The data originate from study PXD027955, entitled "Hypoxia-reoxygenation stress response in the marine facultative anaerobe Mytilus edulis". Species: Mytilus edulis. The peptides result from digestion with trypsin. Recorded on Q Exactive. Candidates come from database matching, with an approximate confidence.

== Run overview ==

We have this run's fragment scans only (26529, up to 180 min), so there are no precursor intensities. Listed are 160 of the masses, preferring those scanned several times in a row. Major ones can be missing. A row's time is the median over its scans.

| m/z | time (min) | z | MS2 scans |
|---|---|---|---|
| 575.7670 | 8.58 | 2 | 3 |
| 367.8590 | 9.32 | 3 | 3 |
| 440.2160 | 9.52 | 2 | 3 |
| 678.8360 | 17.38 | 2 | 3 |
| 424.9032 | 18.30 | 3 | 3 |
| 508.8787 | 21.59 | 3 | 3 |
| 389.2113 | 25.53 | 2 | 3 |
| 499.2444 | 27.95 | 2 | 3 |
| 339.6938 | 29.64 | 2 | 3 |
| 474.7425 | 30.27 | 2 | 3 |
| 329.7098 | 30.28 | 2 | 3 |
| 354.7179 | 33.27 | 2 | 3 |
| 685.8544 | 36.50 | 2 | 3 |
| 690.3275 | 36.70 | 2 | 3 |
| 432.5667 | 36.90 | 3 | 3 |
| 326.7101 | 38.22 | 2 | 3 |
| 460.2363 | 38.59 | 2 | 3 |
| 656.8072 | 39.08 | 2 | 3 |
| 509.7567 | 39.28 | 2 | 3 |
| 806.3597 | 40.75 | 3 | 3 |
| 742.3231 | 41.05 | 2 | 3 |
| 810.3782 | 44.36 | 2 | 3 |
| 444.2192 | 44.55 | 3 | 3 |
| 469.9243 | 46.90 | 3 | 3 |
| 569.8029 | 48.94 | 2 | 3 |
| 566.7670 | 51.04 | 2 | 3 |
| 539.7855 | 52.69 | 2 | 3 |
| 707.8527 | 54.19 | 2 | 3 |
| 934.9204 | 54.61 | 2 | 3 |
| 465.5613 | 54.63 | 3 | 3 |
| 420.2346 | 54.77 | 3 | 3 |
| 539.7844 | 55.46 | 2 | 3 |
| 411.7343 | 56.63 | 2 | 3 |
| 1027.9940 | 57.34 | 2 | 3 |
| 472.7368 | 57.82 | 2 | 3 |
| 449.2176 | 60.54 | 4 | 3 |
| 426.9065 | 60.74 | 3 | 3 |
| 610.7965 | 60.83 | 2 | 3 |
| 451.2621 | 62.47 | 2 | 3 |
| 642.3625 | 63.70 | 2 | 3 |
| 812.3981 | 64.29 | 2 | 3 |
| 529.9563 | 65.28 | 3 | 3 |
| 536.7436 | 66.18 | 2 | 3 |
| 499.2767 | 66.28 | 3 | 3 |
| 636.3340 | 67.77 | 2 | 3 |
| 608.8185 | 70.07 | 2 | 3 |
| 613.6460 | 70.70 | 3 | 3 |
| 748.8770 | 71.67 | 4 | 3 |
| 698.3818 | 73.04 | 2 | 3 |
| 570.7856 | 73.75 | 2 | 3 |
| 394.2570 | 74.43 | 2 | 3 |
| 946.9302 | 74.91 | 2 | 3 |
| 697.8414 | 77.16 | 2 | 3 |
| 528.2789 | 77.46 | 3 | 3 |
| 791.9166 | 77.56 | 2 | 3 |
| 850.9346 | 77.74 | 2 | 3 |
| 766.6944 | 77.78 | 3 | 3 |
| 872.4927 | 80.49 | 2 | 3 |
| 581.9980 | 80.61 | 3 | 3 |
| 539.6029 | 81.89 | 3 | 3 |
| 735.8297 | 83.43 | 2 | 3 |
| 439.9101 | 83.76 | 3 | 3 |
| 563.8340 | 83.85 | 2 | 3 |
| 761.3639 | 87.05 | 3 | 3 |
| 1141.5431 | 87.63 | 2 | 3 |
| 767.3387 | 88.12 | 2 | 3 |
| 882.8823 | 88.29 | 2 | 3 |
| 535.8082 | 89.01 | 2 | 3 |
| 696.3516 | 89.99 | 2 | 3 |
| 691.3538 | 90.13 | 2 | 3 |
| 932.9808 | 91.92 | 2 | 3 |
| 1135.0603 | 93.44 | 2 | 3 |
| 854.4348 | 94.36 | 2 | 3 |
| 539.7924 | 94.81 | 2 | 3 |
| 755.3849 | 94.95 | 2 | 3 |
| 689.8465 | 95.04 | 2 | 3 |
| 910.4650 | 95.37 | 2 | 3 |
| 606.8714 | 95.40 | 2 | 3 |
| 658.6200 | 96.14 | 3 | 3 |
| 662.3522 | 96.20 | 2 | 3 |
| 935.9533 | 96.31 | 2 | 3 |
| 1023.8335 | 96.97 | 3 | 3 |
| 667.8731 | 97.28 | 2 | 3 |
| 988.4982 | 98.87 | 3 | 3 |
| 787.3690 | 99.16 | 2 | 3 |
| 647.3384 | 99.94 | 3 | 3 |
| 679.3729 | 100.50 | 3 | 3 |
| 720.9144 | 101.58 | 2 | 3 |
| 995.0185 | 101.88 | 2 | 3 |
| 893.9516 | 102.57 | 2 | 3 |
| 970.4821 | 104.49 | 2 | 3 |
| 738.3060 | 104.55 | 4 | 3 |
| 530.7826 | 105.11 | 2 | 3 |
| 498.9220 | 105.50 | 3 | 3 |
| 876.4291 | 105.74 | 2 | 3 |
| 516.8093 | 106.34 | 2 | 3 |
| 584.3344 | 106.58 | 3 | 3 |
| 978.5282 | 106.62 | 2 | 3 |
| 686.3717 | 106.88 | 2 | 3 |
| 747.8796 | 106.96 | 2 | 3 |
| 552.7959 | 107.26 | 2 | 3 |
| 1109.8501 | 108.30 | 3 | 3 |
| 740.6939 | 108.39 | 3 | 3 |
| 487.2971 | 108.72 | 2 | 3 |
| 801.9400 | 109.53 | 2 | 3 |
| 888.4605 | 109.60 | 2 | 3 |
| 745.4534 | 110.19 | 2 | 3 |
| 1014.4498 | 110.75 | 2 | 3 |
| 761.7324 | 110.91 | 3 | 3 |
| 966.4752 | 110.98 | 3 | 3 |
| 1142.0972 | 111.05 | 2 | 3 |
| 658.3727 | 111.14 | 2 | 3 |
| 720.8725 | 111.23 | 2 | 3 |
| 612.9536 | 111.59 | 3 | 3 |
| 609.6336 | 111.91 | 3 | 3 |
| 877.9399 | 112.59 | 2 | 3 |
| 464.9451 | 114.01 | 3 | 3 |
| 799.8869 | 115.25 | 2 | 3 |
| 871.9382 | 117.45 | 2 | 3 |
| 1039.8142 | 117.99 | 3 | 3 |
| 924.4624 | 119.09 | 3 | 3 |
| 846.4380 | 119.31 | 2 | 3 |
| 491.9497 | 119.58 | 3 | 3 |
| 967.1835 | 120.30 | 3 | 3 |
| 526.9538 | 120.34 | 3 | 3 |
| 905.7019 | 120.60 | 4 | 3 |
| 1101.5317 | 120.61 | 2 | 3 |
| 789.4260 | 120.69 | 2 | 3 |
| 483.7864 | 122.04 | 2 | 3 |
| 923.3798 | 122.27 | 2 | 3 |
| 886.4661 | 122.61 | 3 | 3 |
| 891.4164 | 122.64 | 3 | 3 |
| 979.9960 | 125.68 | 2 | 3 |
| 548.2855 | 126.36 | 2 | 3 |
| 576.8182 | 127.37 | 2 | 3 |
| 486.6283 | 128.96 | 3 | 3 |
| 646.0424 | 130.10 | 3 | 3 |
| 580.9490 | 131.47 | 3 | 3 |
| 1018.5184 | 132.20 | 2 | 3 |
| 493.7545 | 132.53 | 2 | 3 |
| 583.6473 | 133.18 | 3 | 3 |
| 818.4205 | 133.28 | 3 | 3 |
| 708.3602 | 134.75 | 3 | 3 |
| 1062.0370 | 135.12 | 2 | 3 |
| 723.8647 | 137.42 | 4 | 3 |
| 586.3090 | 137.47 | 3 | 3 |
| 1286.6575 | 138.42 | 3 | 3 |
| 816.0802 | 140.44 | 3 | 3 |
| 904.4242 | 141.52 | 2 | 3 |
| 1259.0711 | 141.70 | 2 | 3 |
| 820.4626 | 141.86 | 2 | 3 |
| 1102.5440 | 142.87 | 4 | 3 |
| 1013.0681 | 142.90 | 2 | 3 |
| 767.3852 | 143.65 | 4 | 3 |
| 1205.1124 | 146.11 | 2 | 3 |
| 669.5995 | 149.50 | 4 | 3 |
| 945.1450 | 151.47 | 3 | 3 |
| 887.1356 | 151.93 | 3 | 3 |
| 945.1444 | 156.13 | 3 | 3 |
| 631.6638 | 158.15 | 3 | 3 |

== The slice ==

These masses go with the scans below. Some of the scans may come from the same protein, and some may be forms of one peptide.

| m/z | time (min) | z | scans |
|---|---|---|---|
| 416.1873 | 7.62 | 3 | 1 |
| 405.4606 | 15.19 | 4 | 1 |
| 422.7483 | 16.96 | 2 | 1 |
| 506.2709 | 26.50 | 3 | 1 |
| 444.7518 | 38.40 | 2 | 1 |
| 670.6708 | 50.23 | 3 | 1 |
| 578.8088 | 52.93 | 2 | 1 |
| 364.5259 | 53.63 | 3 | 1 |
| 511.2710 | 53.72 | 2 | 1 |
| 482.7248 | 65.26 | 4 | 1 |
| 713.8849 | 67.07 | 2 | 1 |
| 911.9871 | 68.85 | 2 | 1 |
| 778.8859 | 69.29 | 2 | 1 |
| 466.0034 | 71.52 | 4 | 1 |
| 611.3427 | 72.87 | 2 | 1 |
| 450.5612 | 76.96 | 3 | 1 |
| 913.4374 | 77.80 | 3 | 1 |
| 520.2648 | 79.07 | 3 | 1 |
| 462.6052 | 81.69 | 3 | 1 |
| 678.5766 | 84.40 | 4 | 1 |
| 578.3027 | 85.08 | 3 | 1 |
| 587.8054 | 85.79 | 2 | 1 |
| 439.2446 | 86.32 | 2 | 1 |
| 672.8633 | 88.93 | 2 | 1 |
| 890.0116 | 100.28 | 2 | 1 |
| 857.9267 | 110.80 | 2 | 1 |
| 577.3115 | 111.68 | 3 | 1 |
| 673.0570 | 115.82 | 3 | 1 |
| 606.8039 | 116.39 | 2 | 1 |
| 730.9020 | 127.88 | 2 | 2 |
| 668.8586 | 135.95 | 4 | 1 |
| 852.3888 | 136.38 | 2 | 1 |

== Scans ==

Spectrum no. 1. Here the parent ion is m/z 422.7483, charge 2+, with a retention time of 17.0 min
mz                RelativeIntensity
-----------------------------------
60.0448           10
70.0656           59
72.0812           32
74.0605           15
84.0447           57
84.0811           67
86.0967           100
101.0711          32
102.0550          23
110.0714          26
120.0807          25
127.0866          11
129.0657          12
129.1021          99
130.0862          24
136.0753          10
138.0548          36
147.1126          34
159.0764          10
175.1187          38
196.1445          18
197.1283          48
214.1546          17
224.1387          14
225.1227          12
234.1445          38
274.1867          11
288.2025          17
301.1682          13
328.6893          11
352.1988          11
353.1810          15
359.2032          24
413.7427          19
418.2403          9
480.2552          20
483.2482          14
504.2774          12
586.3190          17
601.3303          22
Peak assignments:
m/z 147.1126: y1+
m/z 234.1445: y2+
m/z 129.1021: y1-H2O+
m/z 130.0862: y1-NH3+
m/z 586.3190: y5-NH3+
m/z 224.1387: b2-H2O+
m/z 225.1227: b2-NH3+
m/z 352.1988: b3-H2O+
m/z 353.1810: b3-NH3+
m/z 480.2552: b4-H2O+
m/z 101.0711: a1+
m/z 214.1546: a2+
m/z 413.7427: parent-H2O++
m/z 60.0448: immonium S
m/z 84.0447: immonium Q-NH3
m/z 84.0811: immonium K-NH3
m/z 86.0967: immonium L/I
Peptide: QLQQISK, highly likely, 90%
From: Ufm1-specific protease 2 (MEDL_55837, A0A8S3UD21)

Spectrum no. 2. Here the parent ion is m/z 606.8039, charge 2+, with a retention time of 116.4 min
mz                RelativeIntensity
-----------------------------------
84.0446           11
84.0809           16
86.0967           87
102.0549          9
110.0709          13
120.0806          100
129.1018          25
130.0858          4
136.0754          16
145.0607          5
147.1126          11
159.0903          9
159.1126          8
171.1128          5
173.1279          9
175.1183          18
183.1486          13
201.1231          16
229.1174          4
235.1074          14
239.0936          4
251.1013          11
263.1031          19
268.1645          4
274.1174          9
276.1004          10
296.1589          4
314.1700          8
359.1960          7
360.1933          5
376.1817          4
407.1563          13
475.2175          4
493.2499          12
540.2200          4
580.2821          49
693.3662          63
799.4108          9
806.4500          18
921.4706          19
Peak assignments:
m/z 175.1183: y1+
m/z 493.2499: y4+
m/z 580.2821: y5+
m/z 693.3662: y6+
m/z 806.4500: y7+
m/z 921.4706: y8+
m/z 145.0607: b2+
m/z 407.1563: b4+
m/z 274.1174: b3-H2O+
m/z 173.1279: internal LS-CO
m/z 201.1231: internal LS
m/z 229.1174: internal DI
m/z 235.1074: internal SF
m/z 263.1031: internal FD
m/z 86.0967: immonium L/I
m/z 120.0806: immonium F
Peptide: GSFDILSGFNR, almost certain, 99%
From: Alternative oxidase (MEDL_37090, A0A8S3SQV8)

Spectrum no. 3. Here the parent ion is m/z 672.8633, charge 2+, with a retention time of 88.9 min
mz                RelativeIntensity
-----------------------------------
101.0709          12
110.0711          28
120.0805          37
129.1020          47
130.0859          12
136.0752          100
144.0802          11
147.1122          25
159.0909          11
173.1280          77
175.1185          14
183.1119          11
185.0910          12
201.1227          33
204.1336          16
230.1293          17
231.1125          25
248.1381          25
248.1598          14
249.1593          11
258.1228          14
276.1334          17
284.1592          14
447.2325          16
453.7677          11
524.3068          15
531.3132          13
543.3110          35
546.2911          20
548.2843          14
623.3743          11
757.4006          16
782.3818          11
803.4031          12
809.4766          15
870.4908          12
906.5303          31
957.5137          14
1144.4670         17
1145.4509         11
Peak assignments:
m/z 147.1122: y1+
m/z 248.1598: y2+
m/z 524.3068: y4+
m/z 623.3743: y5+
m/z 809.4766: y7+
m/z 906.5303: y8+
m/z 453.7677: y8++
m/z 276.1334: b2+
m/z 129.1020: y1-H2O+
m/z 130.0859: y1-NH3+
m/z 258.1228: b2-H2O+
m/z 803.4031: b7-H2O+
m/z 101.0709: a1+
m/z 248.1381: a2+
m/z 185.0910: internal PS
m/z 284.1592: internal PSV
m/z 546.2911: internal PSVVY
m/z 120.0805: immonium F
m/z 136.0752: immonium Y
Peptide: QFYPSVVYITK, almost certain, 99%
From: RING-type E3 ubiquitin transferase (MEDL_7180, A0A8S3Q8S7)

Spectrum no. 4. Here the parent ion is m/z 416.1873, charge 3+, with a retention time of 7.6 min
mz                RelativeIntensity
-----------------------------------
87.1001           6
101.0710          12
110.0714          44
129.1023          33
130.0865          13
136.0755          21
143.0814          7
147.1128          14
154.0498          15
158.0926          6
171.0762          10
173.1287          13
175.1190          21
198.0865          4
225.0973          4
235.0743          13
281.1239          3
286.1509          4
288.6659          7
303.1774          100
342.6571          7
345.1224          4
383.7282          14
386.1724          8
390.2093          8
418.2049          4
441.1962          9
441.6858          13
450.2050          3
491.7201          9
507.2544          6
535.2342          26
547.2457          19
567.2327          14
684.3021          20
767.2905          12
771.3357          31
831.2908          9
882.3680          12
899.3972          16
Peak assignments:
m/z 175.1190: y1+
m/z 303.1774: y2+
m/z 418.2049: y3+
m/z 547.2457: y4+
m/z 684.3021: y5+
m/z 342.6571: y5++
m/z 771.3357: y6+
m/z 386.1724: y6++
m/z 899.3972: y7+
m/z 450.2050: y7++
m/z 567.2327: y9++
m/z 158.0926: y1-NH3+
m/z 286.1509: y2-NH3+
m/z 882.3680: y7-NH3+
m/z 441.1962: y7-H2O++
m/z 441.6858: y7-NH3++
m/z 535.2342: y9-CH4SO++
m/z 173.1287: a2+
m/z 225.0973: internal SH
m/z 235.0743: internal SM[+15.9949]
m/z 101.0710: immonium Q
m/z 110.0714: immonium H
Peptide: ISM[+15.9949]QSHEDQR, almost certain, 99%
From: Uncharacterized protein (MEDL_67275, A0A8S3VLE6)

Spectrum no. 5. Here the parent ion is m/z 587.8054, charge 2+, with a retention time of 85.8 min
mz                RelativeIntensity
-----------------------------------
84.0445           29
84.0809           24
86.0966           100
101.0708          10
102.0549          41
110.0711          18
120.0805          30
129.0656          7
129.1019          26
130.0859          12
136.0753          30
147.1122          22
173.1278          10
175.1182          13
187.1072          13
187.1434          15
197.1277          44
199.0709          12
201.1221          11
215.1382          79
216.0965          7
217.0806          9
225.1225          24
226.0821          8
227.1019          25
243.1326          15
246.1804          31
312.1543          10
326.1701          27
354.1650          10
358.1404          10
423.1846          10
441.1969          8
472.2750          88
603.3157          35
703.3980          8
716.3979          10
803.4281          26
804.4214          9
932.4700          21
Peak assignments:
m/z 147.1122: y1+
m/z 246.1804: y2+
m/z 472.2750: y4+
m/z 603.3157: y5+
m/z 716.3979: y6+
m/z 803.4281: y7+
m/z 932.4700: y8+
m/z 243.1326: b2+
m/z 129.1019: y1-H2O+
m/z 130.0859: y1-NH3+
m/z 225.1225: b2-H2O+
m/z 354.1650: b3-H2O+
m/z 441.1969: b4-H2O+
m/z 102.0549: a1+
m/z 215.1382: a2+
m/z 173.1278: internal SI-CO
m/z 199.0709: internal ES-H2O
m/z 201.1221: internal SI
m/z 217.0806: internal ES
m/z 227.1019: internal PE
m/z 326.1701: internal PEV
m/z 358.1404: internal MPE
m/z 84.0445: immonium E-H2O
m/z 84.0809: immonium K-NH3
m/z 86.0966: immonium L/I
Peptide: ELESIMPEVK, almost certain, 99%
From: MICOS complex subunit MIC60 (MEDL_49631, A0A8S3TUH2)

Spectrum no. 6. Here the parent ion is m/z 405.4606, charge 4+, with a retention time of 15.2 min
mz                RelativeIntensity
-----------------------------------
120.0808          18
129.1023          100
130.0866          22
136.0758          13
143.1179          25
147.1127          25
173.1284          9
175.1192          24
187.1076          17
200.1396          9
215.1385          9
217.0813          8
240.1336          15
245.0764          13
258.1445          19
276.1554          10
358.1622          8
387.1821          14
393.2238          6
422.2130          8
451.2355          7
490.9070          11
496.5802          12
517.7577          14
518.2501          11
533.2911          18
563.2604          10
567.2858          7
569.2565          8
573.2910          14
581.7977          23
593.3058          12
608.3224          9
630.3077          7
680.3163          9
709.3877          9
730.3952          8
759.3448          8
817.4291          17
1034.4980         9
Peak assignments: no ion series assigned
Peptide: no peptide assigned

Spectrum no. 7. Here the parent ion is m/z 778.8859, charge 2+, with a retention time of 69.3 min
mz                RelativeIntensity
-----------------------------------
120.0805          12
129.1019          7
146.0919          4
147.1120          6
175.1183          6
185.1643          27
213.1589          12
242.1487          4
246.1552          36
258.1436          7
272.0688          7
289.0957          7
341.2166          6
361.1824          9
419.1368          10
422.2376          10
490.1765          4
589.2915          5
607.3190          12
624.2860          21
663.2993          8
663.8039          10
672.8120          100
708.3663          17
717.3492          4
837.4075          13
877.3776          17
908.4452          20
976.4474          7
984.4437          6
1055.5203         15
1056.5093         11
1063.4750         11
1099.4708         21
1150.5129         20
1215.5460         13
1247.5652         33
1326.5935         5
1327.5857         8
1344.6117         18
Peak assignments:
m/z 175.1183: y1+
m/z 246.1552: y2+
m/z 361.1824: y3+
m/z 589.2915: y5+
m/z 717.3492: y6+
m/z 877.3776: y7+
m/z 976.4474: y8+
m/z 1063.4750: y9+
m/z 1150.5129: y10+
m/z 1247.5652: y11+
m/z 624.2860: y11++
m/z 1344.6117: y12+
m/z 672.8120: y12++
m/z 213.1589: b2+
m/z 1326.5935: y12-H2O+
m/z 1327.5857: y12-NH3+
m/z 663.8039: y12-H2O++
m/z 185.1643: a2+
m/z 242.1487: internal QL
m/z 289.0957: internal C[+57.0215]Q
Peptide: VLPPSSVC[+57.0215]QLDDAR, highly likely, 90%
From: Pituitary tumor-transforming gene 1 protein-interacting protein (MEDL_27619, A0A8S3S9U0)

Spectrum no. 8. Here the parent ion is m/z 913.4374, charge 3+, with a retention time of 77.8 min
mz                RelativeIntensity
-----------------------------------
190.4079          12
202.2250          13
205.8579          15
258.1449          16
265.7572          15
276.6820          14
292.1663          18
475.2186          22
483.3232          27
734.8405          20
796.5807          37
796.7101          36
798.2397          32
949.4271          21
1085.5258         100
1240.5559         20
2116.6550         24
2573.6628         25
Peak assignments:
m/z 1085.5258: y9+
m/z 949.4271: b8+
m/z 475.2186: b8++
m/z 734.8405: b12++
m/z 292.1663: y2-H2O+
Peptide: FQGHDNHILEYNALPSSNFDKYK via the M+1 peak, about even, 60%
From: ATPeF0S (MEDL_53671, A0A8S3UGF6), if the peptide is right

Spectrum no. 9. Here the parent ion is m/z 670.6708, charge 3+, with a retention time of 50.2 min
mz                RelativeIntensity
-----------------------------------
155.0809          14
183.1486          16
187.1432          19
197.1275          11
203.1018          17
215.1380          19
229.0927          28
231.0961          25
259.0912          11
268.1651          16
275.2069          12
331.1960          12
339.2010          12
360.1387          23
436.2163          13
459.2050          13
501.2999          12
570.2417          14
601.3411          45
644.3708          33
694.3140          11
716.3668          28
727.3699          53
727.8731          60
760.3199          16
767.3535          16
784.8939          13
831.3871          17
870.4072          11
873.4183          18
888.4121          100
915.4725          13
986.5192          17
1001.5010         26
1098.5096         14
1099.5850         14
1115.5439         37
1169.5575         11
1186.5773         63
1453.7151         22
Peak assignments:
m/z 331.1960: y3+
m/z 601.3411: y5+
m/z 716.3668: y6+
m/z 831.3871: y7+
m/z 888.4121: y8+
m/z 1001.5010: y9+
m/z 1115.5439: y10+
m/z 1186.5773: y11+
m/z 1453.7151: y14+
m/z 727.3699: y14++
m/z 215.1380: b2+
m/z 870.4072: y8-H2O+
m/z 1098.5096: y10-NH3+
m/z 1169.5575: y11-NH3+
m/z 197.1275: b2-H2O+
m/z 694.3140: b7-NH3+
m/z 187.1432: a2+
m/z 155.0809: internal PG
m/z 229.0927: internal NN
m/z 268.1651: internal PGI
m/z 339.2010: internal PGIA
m/z 727.8731: y14++ isotope
Peptide: LTNNNPGIANLGDDNRPSK, almost certain, 99%
From: Mitochondria-eating protein (MEDL_46602, A0A8S3TW84)

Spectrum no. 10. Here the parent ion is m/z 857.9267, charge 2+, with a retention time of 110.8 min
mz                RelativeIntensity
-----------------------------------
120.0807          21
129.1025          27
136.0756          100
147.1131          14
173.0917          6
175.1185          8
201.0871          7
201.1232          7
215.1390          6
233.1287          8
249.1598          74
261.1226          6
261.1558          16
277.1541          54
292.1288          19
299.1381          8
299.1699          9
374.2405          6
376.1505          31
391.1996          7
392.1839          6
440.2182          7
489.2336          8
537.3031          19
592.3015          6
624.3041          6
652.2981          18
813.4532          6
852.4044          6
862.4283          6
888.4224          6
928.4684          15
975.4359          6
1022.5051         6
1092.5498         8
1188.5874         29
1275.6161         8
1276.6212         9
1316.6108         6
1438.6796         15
Peak assignments:
m/z 147.1131: y1+
m/z 261.1558: y2+
m/z 374.2405: y3+
m/z 537.3031: y4+
m/z 813.4532: y6+
m/z 928.4684: y7+
m/z 1188.5874: y9+
m/z 1275.6161: y10+
m/z 1438.6796: y11+
m/z 277.1541: b2+
m/z 440.2182: b3+
m/z 624.3041: b5+
m/z 129.1025: y1-H2O+
m/z 249.1598: a2+
m/z 233.1287: internal PY-CO
m/z 261.1226: internal PY
m/z 376.1505: internal PYD
m/z 391.1996: internal YLN
m/z 392.1839: internal YDL
m/z 489.2336: internal PYDL
m/z 652.2981: internal PYDLY
m/z 136.0756: immonium Y
m/z 1276.6212: y10+ isotope
Peptide: IYYSPYDLYYLNK, highly likely, 90%
From: Large ribosomal subunit protein uL16m (MEDL_21705, A0A8S3RL38)

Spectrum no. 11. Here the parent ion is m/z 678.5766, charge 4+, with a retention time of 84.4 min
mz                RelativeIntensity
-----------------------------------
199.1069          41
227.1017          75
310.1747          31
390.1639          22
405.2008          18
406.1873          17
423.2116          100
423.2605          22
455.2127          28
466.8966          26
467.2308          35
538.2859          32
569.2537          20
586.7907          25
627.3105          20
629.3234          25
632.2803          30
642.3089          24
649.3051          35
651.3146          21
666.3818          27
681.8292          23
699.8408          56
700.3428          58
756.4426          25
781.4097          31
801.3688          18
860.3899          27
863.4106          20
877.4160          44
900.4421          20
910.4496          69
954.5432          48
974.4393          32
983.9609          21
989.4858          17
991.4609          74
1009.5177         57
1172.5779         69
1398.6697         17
Peak assignments: no ion series assigned
Peptide: no confident match

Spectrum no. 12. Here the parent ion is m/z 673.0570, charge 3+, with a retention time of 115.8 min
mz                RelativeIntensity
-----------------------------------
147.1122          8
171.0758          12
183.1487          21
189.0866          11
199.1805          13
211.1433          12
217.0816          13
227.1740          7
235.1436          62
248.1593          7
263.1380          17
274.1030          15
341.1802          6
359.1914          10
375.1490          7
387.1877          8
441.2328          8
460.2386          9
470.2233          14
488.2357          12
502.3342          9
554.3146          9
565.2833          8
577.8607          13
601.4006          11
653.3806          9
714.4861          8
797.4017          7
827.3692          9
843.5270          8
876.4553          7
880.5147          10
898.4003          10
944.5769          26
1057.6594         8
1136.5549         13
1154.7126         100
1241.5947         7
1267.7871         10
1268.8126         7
Peak assignments:
m/z 147.1122: y1+
m/z 502.3342: y4+
m/z 601.4006: y5+
m/z 714.4861: y6+
m/z 843.5270: y7+
m/z 944.5769: y8+
m/z 1057.6594: y9+
m/z 1154.7126: y10+
m/z 577.8607: y10++
m/z 1267.7871: y11+
m/z 263.1380: b2+
m/z 235.1436: a2+
m/z 171.0758: internal TS-H2O
m/z 183.1487: internal IP-CO
m/z 189.0866: internal TS
m/z 199.1805: internal LI-CO
m/z 211.1433: internal IP
m/z 217.0816: internal SE
m/z 227.1740: internal LI
m/z 274.1030: internal SEG
m/z 375.1490: internal TSEG
m/z 387.1877: internal SEGL
m/z 441.2328: internal PITE
m/z 554.3146: internal PITEL
m/z 653.3806: internal PITELV
Peptide: YVTSEGLIPITELVNLKK, almost certain, 99%
From: ATPeF0S (MEDL_53671, A0A8S3UGF6)

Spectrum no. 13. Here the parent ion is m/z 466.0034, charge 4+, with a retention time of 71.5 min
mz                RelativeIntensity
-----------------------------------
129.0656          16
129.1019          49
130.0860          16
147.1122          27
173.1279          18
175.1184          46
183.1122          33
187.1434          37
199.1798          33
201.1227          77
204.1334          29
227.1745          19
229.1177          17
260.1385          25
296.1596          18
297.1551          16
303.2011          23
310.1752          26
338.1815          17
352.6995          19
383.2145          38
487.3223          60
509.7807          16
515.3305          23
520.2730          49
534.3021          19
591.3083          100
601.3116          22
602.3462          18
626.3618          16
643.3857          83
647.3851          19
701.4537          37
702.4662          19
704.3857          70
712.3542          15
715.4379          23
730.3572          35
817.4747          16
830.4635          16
Peak assignments:
m/z 175.1184: y1+
m/z 383.2145: y3+
m/z 520.2730: y4+
m/z 591.3083: y5+
m/z 296.1596: y5++
m/z 704.3857: y6+
m/z 352.6995: y6++
m/z 817.4747: y7+
m/z 509.7807: y9++
m/z 601.3116: b5+
m/z 730.3572: b6+
m/z 712.3542: b6-H2O+
Peptide: KLTEEELNSLIAHAHR, almost certain, 99%
From: MICOS complex subunit MIC60 (MEDL_49631, A0A8S3TUH2)

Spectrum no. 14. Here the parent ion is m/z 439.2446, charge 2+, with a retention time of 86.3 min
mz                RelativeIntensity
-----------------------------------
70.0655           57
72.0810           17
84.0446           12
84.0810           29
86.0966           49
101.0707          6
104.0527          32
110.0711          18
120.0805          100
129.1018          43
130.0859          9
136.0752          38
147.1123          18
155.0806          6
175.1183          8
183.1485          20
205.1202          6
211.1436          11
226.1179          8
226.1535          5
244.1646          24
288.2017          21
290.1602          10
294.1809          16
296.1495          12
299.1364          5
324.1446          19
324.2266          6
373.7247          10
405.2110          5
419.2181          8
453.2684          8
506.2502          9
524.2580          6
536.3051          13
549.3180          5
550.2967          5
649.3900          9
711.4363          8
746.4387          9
Peak assignments:
m/z 147.1123: y1+
m/z 294.1809: y2+
m/z 536.3051: y4+
m/z 649.3900: y5+
m/z 746.4387: y6+
m/z 373.7247: y6++
m/z 129.1018: y1-H2O+
m/z 130.0859: y1-NH3+
m/z 405.2110: y3-H2O+
m/z 183.1485: internal PI-CO
m/z 211.1436: internal PI
m/z 324.2266: internal PIL
m/z 453.2684: internal PILE
m/z 70.0655: immonium P
m/z 84.0446: immonium E-H2O
m/z 84.0810: immonium K-NH3
m/z 86.0966: immonium L/I
m/z 104.0527: immonium M
m/z 120.0805: immonium F
Peptide: MPILEFK, almost certain, 99%
From: PSMD1 (MEDL_53867, A0A8S3U7V1)

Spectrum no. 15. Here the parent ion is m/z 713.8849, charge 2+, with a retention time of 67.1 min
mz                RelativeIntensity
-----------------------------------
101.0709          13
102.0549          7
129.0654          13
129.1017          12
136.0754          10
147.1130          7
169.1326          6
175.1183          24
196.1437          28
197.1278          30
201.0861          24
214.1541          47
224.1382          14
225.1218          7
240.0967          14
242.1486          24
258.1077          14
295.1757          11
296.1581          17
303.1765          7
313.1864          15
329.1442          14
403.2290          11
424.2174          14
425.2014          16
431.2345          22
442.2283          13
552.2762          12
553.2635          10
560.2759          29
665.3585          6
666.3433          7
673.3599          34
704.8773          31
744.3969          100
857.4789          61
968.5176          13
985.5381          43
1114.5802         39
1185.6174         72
Peak assignments:
m/z 175.1183: y1+
m/z 303.1765: y2+
m/z 431.2345: y3+
m/z 560.2759: y4+
m/z 673.3599: y5+
m/z 744.3969: y6+
m/z 857.4789: y7+
m/z 985.5381: y8+
m/z 1114.5802: y9+
m/z 1185.6174: y10+
m/z 242.1486: b2+
m/z 313.1864: b3+
m/z 442.2283: b4+
m/z 968.5176: y8-NH3+
m/z 224.1382: b2-H2O+
m/z 225.1218: b2-NH3+
m/z 295.1757: b3-H2O+
m/z 296.1581: b3-NH3+
m/z 424.2174: b4-H2O+
m/z 425.2014: b4-NH3+
m/z 552.2762: b5-H2O+
m/z 553.2635: b5-NH3+
m/z 665.3585: b6-H2O+
m/z 666.3433: b6-NH3+
m/z 101.0709: a1+
m/z 214.1541: a2+
m/z 704.8773: parent-H2O++
m/z 201.0861: internal AE
m/z 240.0967: internal EQ-H2O
m/z 258.1077: internal EQ
m/z 329.1442: internal AEQ
m/z 102.0549: immonium E
Peptide: QLAEQIALEQQR, almost certain, 99%
From: MICOS complex subunit MIC60 (MEDL_49631, A0A8S3TUH2)

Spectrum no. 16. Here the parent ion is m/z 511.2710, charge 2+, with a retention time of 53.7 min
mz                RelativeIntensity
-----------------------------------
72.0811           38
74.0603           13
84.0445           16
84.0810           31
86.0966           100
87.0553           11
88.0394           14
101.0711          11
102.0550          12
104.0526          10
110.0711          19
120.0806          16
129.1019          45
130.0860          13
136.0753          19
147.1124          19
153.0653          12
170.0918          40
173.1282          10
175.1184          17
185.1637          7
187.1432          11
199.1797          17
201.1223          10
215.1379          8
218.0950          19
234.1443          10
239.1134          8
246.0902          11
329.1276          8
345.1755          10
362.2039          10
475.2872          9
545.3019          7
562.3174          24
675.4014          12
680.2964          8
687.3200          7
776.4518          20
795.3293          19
Peak assignments:
m/z 147.1124: y1+
m/z 234.1443: y2+
m/z 362.2039: y3+
m/z 475.2872: y4+
m/z 562.3174: y5+
m/z 675.4014: y6+
m/z 776.4518: y7+
m/z 246.0902: b2+
m/z 129.1019: y1-H2O+
m/z 130.0860: y1-NH3+
m/z 345.1755: y3-NH3+
m/z 329.1276: b3-H2O+
m/z 87.0553: a1+
m/z 218.0950: a2+
m/z 173.1282: internal IS-CO
m/z 187.1432: internal TI-CO
m/z 201.1223: internal IS
m/z 215.1379: internal TI
m/z 74.0603: immonium T
m/z 84.0445: immonium Q-NH3
m/z 84.0810: immonium K-NH3
m/z 86.0966: immonium L/I
m/z 101.0711: immonium Q
m/z 104.0526: immonium M
Peptide: NMTISLQSK, almost certain, 99%
From: PSMD1 (MEDL_53867, A0A8S3U7V1)

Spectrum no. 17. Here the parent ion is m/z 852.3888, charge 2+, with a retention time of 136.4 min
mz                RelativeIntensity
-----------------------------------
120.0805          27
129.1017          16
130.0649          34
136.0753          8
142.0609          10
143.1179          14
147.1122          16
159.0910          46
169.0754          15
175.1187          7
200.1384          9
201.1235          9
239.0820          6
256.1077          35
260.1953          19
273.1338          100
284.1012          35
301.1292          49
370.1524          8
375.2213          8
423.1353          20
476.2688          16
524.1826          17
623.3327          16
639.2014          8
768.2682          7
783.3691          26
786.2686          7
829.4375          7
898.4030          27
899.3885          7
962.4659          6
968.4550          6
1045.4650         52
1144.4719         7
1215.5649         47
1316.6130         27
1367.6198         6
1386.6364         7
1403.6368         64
Peak assignments:
m/z 147.1122: y1+
m/z 260.1953: y2+
m/z 375.2213: y3+
m/z 476.2688: y4+
m/z 623.3327: y5+
m/z 783.3691: y6+
m/z 898.4030: y7+
m/z 1045.4650: y8+
m/z 1215.5649: y10+
m/z 1316.6130: y11+
m/z 1403.6368: y12+
m/z 301.1292: b2+
m/z 129.1017: y1-H2O+
m/z 1386.6364: y12-NH3+
m/z 284.1012: b2-NH3+
m/z 370.1524: b3-H2O+
m/z 273.1338: a2+
m/z 120.0805: immonium F
m/z 159.0910: immonium W
Peptide: NWSTGIFDC[+57.0215]FTDIK, almost certain, 99%
From: Endonuclease/exonuclease/phosphatase domain-containing protein (MEDL_26019, A0A8S3RTP9)

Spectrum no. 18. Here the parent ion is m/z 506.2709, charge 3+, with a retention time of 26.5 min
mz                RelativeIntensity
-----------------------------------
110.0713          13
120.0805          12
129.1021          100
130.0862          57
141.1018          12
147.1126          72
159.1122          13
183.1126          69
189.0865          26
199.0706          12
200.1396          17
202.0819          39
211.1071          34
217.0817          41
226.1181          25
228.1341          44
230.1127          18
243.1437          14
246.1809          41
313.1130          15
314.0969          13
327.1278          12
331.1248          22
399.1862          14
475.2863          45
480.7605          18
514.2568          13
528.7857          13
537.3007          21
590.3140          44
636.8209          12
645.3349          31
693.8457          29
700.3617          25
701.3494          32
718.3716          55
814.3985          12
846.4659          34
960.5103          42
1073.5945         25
Peak assignments:
m/z 147.1126: y1+
m/z 246.1809: y2+
m/z 475.2863: y4+
m/z 590.3140: y5+
m/z 718.3716: y6+
m/z 846.4659: y7+
m/z 960.5103: y8+
m/z 480.7605: y8++
m/z 1073.5945: y9+
m/z 537.3007: y9++
m/z 645.3349: y11++
m/z 228.1341: b2+
m/z 129.1021: y1-H2O+
m/z 130.0862: y1-NH3+
m/z 700.3617: y6-H2O+
m/z 701.3494: y6-NH3+
m/z 528.7857: y9-NH3++
m/z 636.8209: y11-NH3++
m/z 693.8457: y12-NH3++
m/z 211.1071: b2-NH3+
m/z 200.1396: a2+
m/z 189.0865: internal SE-CO
m/z 199.0706: internal SE-H2O
m/z 202.0819: internal NS
m/z 217.0817: internal SE
m/z 230.1127: internal TQ
m/z 243.1437: internal NK
m/z 313.1130: internal NSE-H2O
m/z 331.1248: internal NSE
Peptide: LNSELNKQDTQVK, almost certain, 99%
From: MICOS complex subunit MIC60 (MEDL_49631, A0A8S3TUH2)

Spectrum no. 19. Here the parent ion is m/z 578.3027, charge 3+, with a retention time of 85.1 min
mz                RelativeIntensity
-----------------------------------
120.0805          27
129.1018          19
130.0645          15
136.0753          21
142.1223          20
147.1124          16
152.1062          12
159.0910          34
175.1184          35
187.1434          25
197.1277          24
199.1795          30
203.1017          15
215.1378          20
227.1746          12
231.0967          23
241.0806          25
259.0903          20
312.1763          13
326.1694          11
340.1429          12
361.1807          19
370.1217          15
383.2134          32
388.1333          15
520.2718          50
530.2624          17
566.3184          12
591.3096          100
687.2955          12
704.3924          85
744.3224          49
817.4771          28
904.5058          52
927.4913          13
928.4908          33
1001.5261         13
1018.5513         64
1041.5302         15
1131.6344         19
Relative to scan 13, this peptide measures about 128.10 Da lighter. The peaks in common include scan 13's y1+, y3+, y4+, y5+, y6+ and y7+.
Peak assignments:
m/z 175.1184: y1+
m/z 312.1763: y2+
m/z 383.2134: y3+
m/z 520.2718: y4+
m/z 591.3096: y5+
m/z 704.3924: y6+
m/z 817.4771: y7+
m/z 904.5058: y8+
m/z 1018.5513: y9+
m/z 1131.6344: y10+
m/z 566.3184: y10++
m/z 215.1378: b2+
m/z 1001.5261: y9-NH3+
m/z 197.1277: b2-H2O+
m/z 326.1694: b3-H2O+
m/z 187.1434: a2+
m/z 199.1795: internal LI-CO
m/z 203.1017: internal TE-CO
m/z 227.1746: internal LI
m/z 231.0967: internal TE
m/z 241.0806: internal EE-H2O
m/z 259.0903: internal EE
m/z 370.1217: internal EEE-H2O
m/z 388.1333: internal EEE
Peptide: LTEEELNSLIAHAHR, almost certain, 99%
From: MICOS complex subunit MIC60 (MEDL_49631, A0A8S3TUH2)

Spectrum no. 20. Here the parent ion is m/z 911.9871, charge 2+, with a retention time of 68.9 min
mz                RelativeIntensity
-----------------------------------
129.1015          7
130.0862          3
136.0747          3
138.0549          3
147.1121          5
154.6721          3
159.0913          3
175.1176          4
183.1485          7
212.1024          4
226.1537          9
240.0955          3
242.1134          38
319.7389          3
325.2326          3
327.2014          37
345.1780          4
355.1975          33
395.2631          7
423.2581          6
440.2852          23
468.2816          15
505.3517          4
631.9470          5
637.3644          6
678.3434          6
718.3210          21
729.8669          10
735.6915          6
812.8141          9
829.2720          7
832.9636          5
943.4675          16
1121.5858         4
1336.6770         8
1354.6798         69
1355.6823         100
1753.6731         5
Peak assignments:
m/z 147.1121: y1+
m/z 718.3210: y6+
m/z 943.4675: y8+
m/z 1354.6798: y12+
m/z 242.1134: b3+
m/z 355.1975: b4+
m/z 468.2816: b5+
m/z 129.1015: y1-H2O+
m/z 130.0862: y1-NH3+
m/z 345.1780: y3-H2O+
m/z 1336.6770: y12-H2O+
m/z 327.2014: a4+
m/z 440.2852: a5+
m/z 212.1024: internal PN
m/z 226.1537: internal PK
m/z 637.3644: internal PNISPK
m/z 1355.6823: y12+ isotope
Peptide: SGPLIPNISPKPEEESK via the M+1 peak, highly likely, 90%
From: MICOS complex subunit MIC60 (MEDL_49631, A0A8S3TUH2)

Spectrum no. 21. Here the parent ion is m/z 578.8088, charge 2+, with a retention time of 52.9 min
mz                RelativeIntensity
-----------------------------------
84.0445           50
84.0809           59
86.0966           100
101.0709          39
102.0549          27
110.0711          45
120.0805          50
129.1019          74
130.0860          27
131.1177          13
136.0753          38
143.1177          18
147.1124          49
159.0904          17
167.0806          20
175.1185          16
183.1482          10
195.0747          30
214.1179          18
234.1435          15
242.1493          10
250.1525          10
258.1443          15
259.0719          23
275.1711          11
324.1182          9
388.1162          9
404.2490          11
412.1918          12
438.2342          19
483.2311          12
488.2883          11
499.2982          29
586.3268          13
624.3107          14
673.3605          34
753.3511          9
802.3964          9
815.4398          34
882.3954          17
Peak assignments:
m/z 147.1124: y1+
m/z 234.1435: y2+
m/z 404.2490: y4+
m/z 815.4398: y7+
m/z 214.1179: b2+
m/z 129.1019: y1-H2O+
m/z 130.0860: y1-NH3+
m/z 258.1443: y5-NH3++
m/z 84.0445: immonium Q-NH3
m/z 84.0809: immonium K-NH3
m/z 101.0709: immonium Q
m/z 159.0904: immonium W
Peptide: VNQPWQAVSK, almost certain, 99%
From: Large ribosomal subunit protein uL16m (MEDL_21705, A0A8S3RL38)
Probable second peptide in the scan: EM[+15.9949]EEWYQK, charge 2, m/z 579.74; its peaks: y2+ 275.1711, y3+ 438.2342, y4+ 624.3107, y5+ 753.3511, y6+ 882.3954

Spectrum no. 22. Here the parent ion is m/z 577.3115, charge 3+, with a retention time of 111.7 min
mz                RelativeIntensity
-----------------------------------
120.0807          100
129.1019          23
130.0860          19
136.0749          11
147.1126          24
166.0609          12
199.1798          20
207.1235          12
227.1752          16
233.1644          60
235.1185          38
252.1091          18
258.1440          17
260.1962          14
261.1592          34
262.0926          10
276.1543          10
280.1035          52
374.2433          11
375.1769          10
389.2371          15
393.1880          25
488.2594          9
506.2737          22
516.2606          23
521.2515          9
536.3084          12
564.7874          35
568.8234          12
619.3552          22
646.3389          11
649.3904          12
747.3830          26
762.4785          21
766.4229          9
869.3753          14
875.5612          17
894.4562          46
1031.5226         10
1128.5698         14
Peak assignments:
m/z 147.1126: y1+
m/z 260.1962: y2+
m/z 389.2371: y3+
m/z 646.3389: y6+
m/z 747.3830: y7+
m/z 894.4562: y8+
m/z 1031.5226: y9+
m/z 516.2606: y9++
m/z 1128.5698: y10+
m/z 564.7874: y10++
m/z 261.1592: b2+
m/z 374.2433: b3+
m/z 129.1019: y1-H2O+
m/z 130.0860: y1-NH3+
m/z 233.1644: a2+
m/z 199.1798: internal LI-CO
m/z 207.1235: internal PH-CO
m/z 227.1752: internal LI
m/z 235.1185: internal PH
m/z 120.0807: immonium F
Peptide: FLILDPHFTGAEELK, almost certain, 99%
From: Ufm1-specific protease 2 (MEDL_55837, A0A8S3UD21)

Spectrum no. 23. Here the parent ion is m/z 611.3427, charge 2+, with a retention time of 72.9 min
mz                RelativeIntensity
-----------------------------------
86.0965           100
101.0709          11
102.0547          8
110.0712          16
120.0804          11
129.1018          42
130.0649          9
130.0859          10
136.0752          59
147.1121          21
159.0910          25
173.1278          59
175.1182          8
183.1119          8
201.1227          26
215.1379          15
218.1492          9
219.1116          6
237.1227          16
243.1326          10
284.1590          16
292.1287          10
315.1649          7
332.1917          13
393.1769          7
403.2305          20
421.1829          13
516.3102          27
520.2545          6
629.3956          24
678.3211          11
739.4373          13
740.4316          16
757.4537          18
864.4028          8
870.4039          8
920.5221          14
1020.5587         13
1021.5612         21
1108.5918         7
Peak assignments:
m/z 147.1121: y1+
m/z 218.1492: y2+
m/z 332.1917: y3+
m/z 403.2305: y4+
m/z 516.3102: y5+
m/z 629.3956: y6+
m/z 757.4537: y7+
m/z 920.5221: y8+
m/z 1021.5612: y9+
m/z 1108.5918: y10+
m/z 201.1227: b2+
m/z 129.1018: y1-H2O+
m/z 130.0859: y1-NH3+
m/z 315.1649: y3-NH3+
m/z 740.4316: y7-NH3+
m/z 183.1119: b2-H2O+
m/z 284.1590: b3-H2O+
m/z 173.1278: a2+
m/z 292.1287: internal YQ
m/z 393.1769: internal TYQ
m/z 86.0965: immonium L/I
m/z 101.0709: immonium Q
m/z 136.0752: immonium Y
Peptide: LSTYQILANAK, almost certain, 99%
From: MICOS complex subunit MIC60 (MEDL_49631, A0A8S3TUH2)

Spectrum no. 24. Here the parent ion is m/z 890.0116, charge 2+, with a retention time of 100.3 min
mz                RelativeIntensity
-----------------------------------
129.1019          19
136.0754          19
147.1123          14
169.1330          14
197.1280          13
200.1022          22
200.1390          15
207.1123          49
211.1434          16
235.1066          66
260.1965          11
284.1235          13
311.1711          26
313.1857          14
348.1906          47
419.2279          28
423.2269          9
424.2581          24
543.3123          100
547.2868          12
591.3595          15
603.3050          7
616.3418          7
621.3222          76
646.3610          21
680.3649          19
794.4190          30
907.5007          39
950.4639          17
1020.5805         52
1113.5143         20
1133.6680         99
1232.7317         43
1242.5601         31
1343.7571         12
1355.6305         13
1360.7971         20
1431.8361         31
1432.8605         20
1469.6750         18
Peak assignments:
m/z 147.1123: y1+
m/z 260.1965: y2+
m/z 543.3123: y5+
m/z 680.3649: y6+
m/z 794.4190: y7+
m/z 907.5007: y8+
m/z 1020.5805: y9+
m/z 1133.6680: y10+
m/z 1232.7317: y11+
m/z 1360.7971: y12+
m/z 1431.8361: y13+
m/z 235.1066: b2+
m/z 348.1906: b3+
m/z 419.2279: b4+
m/z 547.2868: b5+
m/z 646.3610: b6+
m/z 129.1019: y1-H2O+
m/z 1343.7571: y12-NH3+
m/z 207.1123: a2+
m/z 200.1022: internal AQ
m/z 284.1235: internal PGE
m/z 313.1857: internal IAQ
Peptide: SFIAQVIILNHPGEIK, almost certain, 99%
From: Elongation factor 1-alpha (MEDL_59082, A0A8S3UWW0)
Probable second peptide in the scan: IPVNIEYVDDPTFEK, charge 2, m/z 889.95; its peaks: b2+ 211.1434, b4+ 424.2581, y5+ 621.3222, y9+ 1113.5143, y11+ 1355.6305, y12+ 1469.6750

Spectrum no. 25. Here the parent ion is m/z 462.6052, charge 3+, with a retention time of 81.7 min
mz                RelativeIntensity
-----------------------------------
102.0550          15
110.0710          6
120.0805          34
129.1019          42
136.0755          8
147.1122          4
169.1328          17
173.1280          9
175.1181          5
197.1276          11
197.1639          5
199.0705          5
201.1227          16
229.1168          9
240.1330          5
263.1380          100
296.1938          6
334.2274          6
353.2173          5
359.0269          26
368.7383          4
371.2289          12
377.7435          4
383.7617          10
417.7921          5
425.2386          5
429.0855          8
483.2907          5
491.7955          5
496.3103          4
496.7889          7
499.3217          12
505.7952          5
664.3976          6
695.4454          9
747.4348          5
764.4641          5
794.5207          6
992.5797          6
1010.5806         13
Peak assignments: no ion series assigned
Peptide: none found

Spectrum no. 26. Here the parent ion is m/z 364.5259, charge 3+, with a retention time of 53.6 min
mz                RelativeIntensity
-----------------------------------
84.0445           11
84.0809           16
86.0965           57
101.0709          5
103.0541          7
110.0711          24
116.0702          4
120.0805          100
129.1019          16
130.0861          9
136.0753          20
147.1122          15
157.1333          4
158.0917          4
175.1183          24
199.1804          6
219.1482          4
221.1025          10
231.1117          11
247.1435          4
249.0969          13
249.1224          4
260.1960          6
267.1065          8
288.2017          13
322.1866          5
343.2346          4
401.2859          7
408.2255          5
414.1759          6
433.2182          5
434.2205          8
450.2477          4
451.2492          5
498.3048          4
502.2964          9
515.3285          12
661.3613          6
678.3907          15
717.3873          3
Peak assignments:
m/z 175.1183: y1+
m/z 288.2017: y2+
m/z 401.2859: y3+
m/z 515.3285: y4+
m/z 678.3907: y5+
m/z 408.2255: y6++
m/z 414.1759: b3+
m/z 158.0917: y1-NH3+
m/z 498.3048: y4-NH3+
m/z 661.3613: y5-NH3+
m/z 249.1224: a2+
m/z 249.0969: internal EH-H2O
m/z 267.1065: internal EH
m/z 84.0445: immonium E-H2O
m/z 86.0965: immonium L/I
m/z 110.0711: immonium H
m/z 120.0805: immonium F
m/z 136.0753: immonium Y
Peptide: FEHYNLIR, almost certain, 99%
From: Large ribosomal subunit protein uL16m (MEDL_21705, A0A8S3RL38)

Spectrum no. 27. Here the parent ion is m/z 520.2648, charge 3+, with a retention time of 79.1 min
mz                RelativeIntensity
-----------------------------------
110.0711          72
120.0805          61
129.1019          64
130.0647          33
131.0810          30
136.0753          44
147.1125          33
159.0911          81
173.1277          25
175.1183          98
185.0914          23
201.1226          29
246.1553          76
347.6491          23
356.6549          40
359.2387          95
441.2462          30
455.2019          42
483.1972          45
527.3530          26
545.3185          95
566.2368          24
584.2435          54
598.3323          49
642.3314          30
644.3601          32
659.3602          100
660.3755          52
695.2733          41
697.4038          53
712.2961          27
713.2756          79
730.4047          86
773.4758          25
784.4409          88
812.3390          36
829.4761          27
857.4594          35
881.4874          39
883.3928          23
Peak assignments:
m/z 175.1183: y1+
m/z 246.1553: y2+
m/z 359.2387: y3+
m/z 545.3185: y4+
m/z 659.3602: y5+
m/z 642.3314: y5-NH3+
m/z 483.1972: b4-NH3+
m/z 584.2435: b5-NH3+
m/z 712.2961: b6-H2O+
m/z 356.6549: b6-H2O++
m/z 883.3928: b8-NH3+
m/z 110.0711: immonium H
m/z 120.0805: immonium F
m/z 159.0911: immonium W
Peptide: QSFHTEVANWIAR, almost certain, 99%
From: MICOS complex subunit MIC60 (MEDL_49631, A0A8S3TUH2)

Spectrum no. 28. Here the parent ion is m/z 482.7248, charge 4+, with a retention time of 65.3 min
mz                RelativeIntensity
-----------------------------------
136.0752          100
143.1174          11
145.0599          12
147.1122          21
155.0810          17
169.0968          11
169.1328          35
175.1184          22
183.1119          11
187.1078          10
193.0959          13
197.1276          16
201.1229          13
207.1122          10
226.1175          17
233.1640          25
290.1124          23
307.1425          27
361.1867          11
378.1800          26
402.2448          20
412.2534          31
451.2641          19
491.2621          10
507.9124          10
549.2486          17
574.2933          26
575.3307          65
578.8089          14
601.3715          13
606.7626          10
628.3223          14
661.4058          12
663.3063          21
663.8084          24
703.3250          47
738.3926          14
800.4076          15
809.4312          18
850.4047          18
Peak assignments:
m/z 147.1122: y1+
m/z 307.1425: y2+
m/z 378.1800: y3+
m/z 491.2621: y4+
m/z 628.3223: y5+
m/z 800.4076: y7+
m/z 549.2486: y9++
m/z 606.7626: y10++
m/z 663.3063: y11++
m/z 507.9124: y13+++
m/z 290.1124: y2-NH3+
m/z 145.0599: a2+
m/z 136.0752: immonium Y
m/z 663.8084: y11++ isotope
Peptide: N[+0.9840]GYAPVLDC[+57.0215]HTAHIAC[+57.0215]K, highly likely, 90%
From: Elongation factor 1-alpha (MEDL_59082, A0A8S3UWW0)

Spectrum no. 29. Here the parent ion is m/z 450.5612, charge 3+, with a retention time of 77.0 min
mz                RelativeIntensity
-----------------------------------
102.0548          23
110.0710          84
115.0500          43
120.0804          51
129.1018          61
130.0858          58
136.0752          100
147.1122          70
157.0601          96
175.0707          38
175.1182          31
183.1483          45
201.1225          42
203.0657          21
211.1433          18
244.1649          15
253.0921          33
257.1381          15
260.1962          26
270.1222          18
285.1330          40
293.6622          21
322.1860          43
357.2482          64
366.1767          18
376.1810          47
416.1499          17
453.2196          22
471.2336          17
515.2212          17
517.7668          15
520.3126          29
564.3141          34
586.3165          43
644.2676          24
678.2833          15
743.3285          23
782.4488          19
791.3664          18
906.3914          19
Peak assignments:
m/z 147.1122: y1+
m/z 260.1962: y2+
m/z 357.2482: y3+
m/z 520.3126: y4+
m/z 782.4488: y6+
m/z 517.7668: y8++
m/z 203.0657: b2+
m/z 129.1018: y1-H2O+
m/z 130.0858: y1-NH3+
m/z 175.0707: a2+
m/z 366.1767: internal IDH
m/z 515.2212: internal DHYV
m/z 110.0710: immonium H
m/z 136.0752: immonium Y
Peptide: SDIDHYVYPLK, almost certain, 99%
From: Large ribosomal subunit protein uL16m (MEDL_21705, A0A8S3RL38)

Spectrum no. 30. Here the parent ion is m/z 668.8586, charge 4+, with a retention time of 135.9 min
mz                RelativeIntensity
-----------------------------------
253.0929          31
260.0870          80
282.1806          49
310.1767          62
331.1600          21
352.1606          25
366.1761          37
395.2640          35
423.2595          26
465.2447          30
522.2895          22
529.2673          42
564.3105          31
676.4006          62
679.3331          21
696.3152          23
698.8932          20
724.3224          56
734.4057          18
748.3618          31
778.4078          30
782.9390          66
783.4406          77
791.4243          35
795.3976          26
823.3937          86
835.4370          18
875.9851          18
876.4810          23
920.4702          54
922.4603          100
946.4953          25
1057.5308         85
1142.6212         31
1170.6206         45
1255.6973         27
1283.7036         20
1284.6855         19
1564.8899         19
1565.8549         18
Peak assignments:
m/z 310.1767: y2+
m/z 423.2595: y3+
m/z 676.4006: y6+
m/z 791.4243: y7+
m/z 920.4702: y8+
m/z 1057.5308: y9+
m/z 529.2673: y9++
m/z 1170.6206: y10+
m/z 1283.7036: y11+
m/z 698.8932: y12++
m/z 734.4057: y13++
m/z 782.9390: y14++
m/z 522.2895: y14+++
m/z 875.9851: y15++
m/z 260.0870: b3+
m/z 724.3224: b7+
m/z 823.3937: b8+
m/z 922.4603: b9+
m/z 1284.6855: y23-NH3++
m/z 795.3976: a8+
m/z 253.0929: internal DH
m/z 282.1806: internal PAL
m/z 352.1606: internal DHV
m/z 366.1761: internal IDH
m/z 395.2640: internal PALL
m/z 465.2447: internal VIDH
m/z 783.4406: y14++ isotope
m/z 876.4810: y15++ isotope
Peptide: SGDVIDHVVWPALLLHEDGPVLYK, almost certain, 99%
From: Mitochondria-eating protein (MEDL_46602, A0A8S3TW84)

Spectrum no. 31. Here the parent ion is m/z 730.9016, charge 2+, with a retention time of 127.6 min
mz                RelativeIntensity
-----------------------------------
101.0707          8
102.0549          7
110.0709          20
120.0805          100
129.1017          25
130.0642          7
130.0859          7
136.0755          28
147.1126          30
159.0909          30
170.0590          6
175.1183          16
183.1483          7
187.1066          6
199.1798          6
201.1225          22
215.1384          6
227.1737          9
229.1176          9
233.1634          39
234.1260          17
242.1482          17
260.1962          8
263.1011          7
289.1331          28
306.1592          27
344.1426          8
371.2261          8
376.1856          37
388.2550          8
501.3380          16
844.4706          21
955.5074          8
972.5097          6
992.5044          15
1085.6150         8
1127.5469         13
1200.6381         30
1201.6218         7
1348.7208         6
Peak assignments:
m/z 147.1126: y1+
m/z 260.1962: y2+
m/z 388.2550: y3+
m/z 501.3380: y4+
m/z 844.4706: y7+
m/z 1085.6150: y9+
m/z 1200.6381: y10+
m/z 376.1856: b3+
m/z 129.1017: y1-H2O+
m/z 130.0859: y1-NH3+
m/z 371.2261: y3-NH3+
m/z 955.5074: y8-NH3+
m/z 233.1634: a2+
m/z 201.1225: internal DL-CO
m/z 229.1176: internal DL
m/z 242.1482: internal LQ
m/z 263.1011: internal FD
m/z 344.1426: internal DEV
m/z 101.0707: immonium Q
m/z 102.0549: immonium E
m/z 120.0805: immonium F
Peptide: IFDLQDEVLQLK, almost certain, 99%
From: EVI5 (MEDL_51052, A0A8S3U440)

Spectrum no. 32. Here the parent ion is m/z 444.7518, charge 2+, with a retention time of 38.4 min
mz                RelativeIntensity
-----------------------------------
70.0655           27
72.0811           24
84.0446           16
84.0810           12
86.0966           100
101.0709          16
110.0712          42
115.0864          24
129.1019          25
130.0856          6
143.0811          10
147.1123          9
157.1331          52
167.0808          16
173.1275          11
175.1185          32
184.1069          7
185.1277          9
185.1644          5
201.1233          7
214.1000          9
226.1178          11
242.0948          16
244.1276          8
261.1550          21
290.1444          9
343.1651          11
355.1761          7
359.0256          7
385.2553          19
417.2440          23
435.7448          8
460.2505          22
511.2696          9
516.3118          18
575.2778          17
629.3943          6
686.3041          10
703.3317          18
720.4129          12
Peak assignments:
m/z 147.1123: y1+
m/z 261.1550: y2+
m/z 417.2440: y4+
m/z 516.3118: y5+
m/z 629.3943: y6+
m/z 129.1019: y1-H2O+
m/z 130.0856: y1-NH3+
m/z 244.1276: y2-NH3+
m/z 242.0948: b2-H2O+
m/z 355.1761: b3-H2O+
m/z 511.2696: b5-H2O+
m/z 101.0709: a1+
m/z 435.7448: parent-H2O++
m/z 72.0811: immonium V
m/z 84.0446: immonium Q-NH3
m/z 84.0810: immonium K-NH3
m/z 86.0966: immonium L/I
Peptide: QMIVGVNK, almost certain, 99%
From: Elongation factor 1-alpha (MEDL_59082, A0A8S3UWW0)

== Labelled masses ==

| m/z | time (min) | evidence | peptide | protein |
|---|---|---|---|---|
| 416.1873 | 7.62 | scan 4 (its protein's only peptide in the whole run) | ISM[+15.9949]QSHEDQR | Uncharacterized protein (A0A8S3VLE6) (rests on one peptide) |
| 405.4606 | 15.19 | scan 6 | unassigned | - |
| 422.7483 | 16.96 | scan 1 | QLQQISK | Ufm1-specific protease 2 (A0A8S3UD21) |
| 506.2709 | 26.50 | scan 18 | LNSELNKQDTQVK | MICOS complex subunit MIC60 (A0A8S3TUH2) |
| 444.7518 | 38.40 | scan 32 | QMIVGVNK | Elongation factor 1-alpha (A0A8S3UWW0) |
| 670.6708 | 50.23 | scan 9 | LTNNNPGIANLGDDNRPSK | Mitochondria-eating protein (A0A8S3TW84) |
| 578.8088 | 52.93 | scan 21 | VNQPWQAVSK | Large ribosomal subunit protein uL16m (A0A8S3RL38) |
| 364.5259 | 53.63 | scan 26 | FEHYNLIR | Large ribosomal subunit protein uL16m (A0A8S3RL38) |
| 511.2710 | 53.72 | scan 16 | NMTISLQSK | PSMD1 (A0A8S3U7V1) |
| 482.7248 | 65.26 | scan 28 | N[+0.9840]GYAPVLDC[+57.0215]HTAHIAC[+57.0215]K | Elongation factor 1-alpha (A0A8S3UWW0) |
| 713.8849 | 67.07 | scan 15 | QLAEQIALEQQR | MICOS complex subunit MIC60 (A0A8S3TUH2) |
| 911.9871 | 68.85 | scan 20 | SGPLIPNISPKPEEESK via the M+1 peak | MICOS complex subunit MIC60 (A0A8S3TUH2) |
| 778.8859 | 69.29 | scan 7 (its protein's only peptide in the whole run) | VLPPSSVC[+57.0215]QLDDAR | Pituitary tumor-transforming gene 1 protein-interacting protein (A0A8S3S9U0) (rests on one peptide) |
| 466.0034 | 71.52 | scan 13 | KLTEEELNSLIAHAHR | MICOS complex subunit MIC60 (A0A8S3TUH2) |
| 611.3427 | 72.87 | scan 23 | LSTYQILANAK | MICOS complex subunit MIC60 (A0A8S3TUH2) |
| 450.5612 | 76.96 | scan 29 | SDIDHYVYPLK | Large ribosomal subunit protein uL16m (A0A8S3RL38) |
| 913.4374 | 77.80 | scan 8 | FQGHDNHILEYNALPSSNFDKYK via the M+1 peak (uncertain) | ATPeF0S (A0A8S3UGF6), if the peptide is right |
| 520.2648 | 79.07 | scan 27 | QSFHTEVANWIAR | MICOS complex subunit MIC60 (A0A8S3TUH2) |
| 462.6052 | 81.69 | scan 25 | unassigned | - |
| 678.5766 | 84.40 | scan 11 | unassigned | - |
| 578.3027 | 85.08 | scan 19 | LTEEELNSLIAHAHR | MICOS complex subunit MIC60 (A0A8S3TUH2) |
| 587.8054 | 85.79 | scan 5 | ELESIMPEVK | MICOS complex subunit MIC60 (A0A8S3TUH2) |
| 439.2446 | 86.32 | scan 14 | MPILEFK | PSMD1 (A0A8S3U7V1) |
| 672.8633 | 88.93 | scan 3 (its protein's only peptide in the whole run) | QFYPSVVYITK | RING-type E3 ubiquitin transferase (A0A8S3Q8S7) (rests on one peptide) |
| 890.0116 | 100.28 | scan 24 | SFIAQVIILNHPGEIK | Elongation factor 1-alpha (A0A8S3UWW0) |
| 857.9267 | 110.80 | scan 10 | IYYSPYDLYYLNK | Large ribosomal subunit protein uL16m (A0A8S3RL38) |
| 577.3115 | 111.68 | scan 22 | FLILDPHFTGAEELK | Ufm1-specific protease 2 (A0A8S3UD21) |
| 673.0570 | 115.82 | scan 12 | YVTSEGLIPITELVNLKK | ATPeF0S (A0A8S3UGF6) |
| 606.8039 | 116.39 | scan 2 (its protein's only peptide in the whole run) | GSFDILSGFNR | Alternative oxidase (A0A8S3SQV8) (rests on one peptide) |
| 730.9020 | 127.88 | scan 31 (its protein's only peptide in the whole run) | IFDLQDEVLQLK | EVI5 (A0A8S3U440) (rests on one peptide) |
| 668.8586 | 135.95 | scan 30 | SGDVIDHVVWPALLLHEDGPVLYK | Mitochondria-eating protein (A0A8S3TW84) |
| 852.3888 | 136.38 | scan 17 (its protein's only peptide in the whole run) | NWSTGIFDC[+57.0215]FTDIK | Endonuclease/exonuclease/phosphatase domain-containing protein (A0A8S3RTP9) (rests on one peptide) |

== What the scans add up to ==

- Scans 1 and 22: 2 peptides of Ufm1-specific protease 2 (MEDL_55837, A0A8S3UD21). These scans cover residues 14-20 and 534-548 of its 581 residues.
- Scans 5, 13, 15, 18, 19, 20, 23 and 27: 8 peptides of MICOS complex subunit MIC60 (MEDL_49631, A0A8S3TUH2). These scans cover residues 102-118, 295-307, 333-342, 350-365, 373-384, 477-489 and 635-645 of its 704 residues.
- Scans 9 and 30: 2 peptides of Mitochondria-eating protein (MEDL_46602, A0A8S3TW84). These scans cover residues 147-165 and 333-356 of its 374 residues.
- Scans 10, 21, 26 and 29: 4 peptides of Large ribosomal subunit protein uL16m (MEDL_21705, A0A8S3RL38). These scans cover residues 141-148, 166-175, 187-197 and 270-282 of its 284 residues.
- Scans 14 and 16: 2 peptides of PSMD1 (MEDL_53867, A0A8S3U7V1). These scans cover residues 137-145 and 191-197 of its 372 residues.
- Scans 24, 28 and 32: 3 peptides of Elongation factor 1-alpha (MEDL_59082, A0A8S3UWW0). These scans cover residues 147-154 and 339-371 of its 462 residues.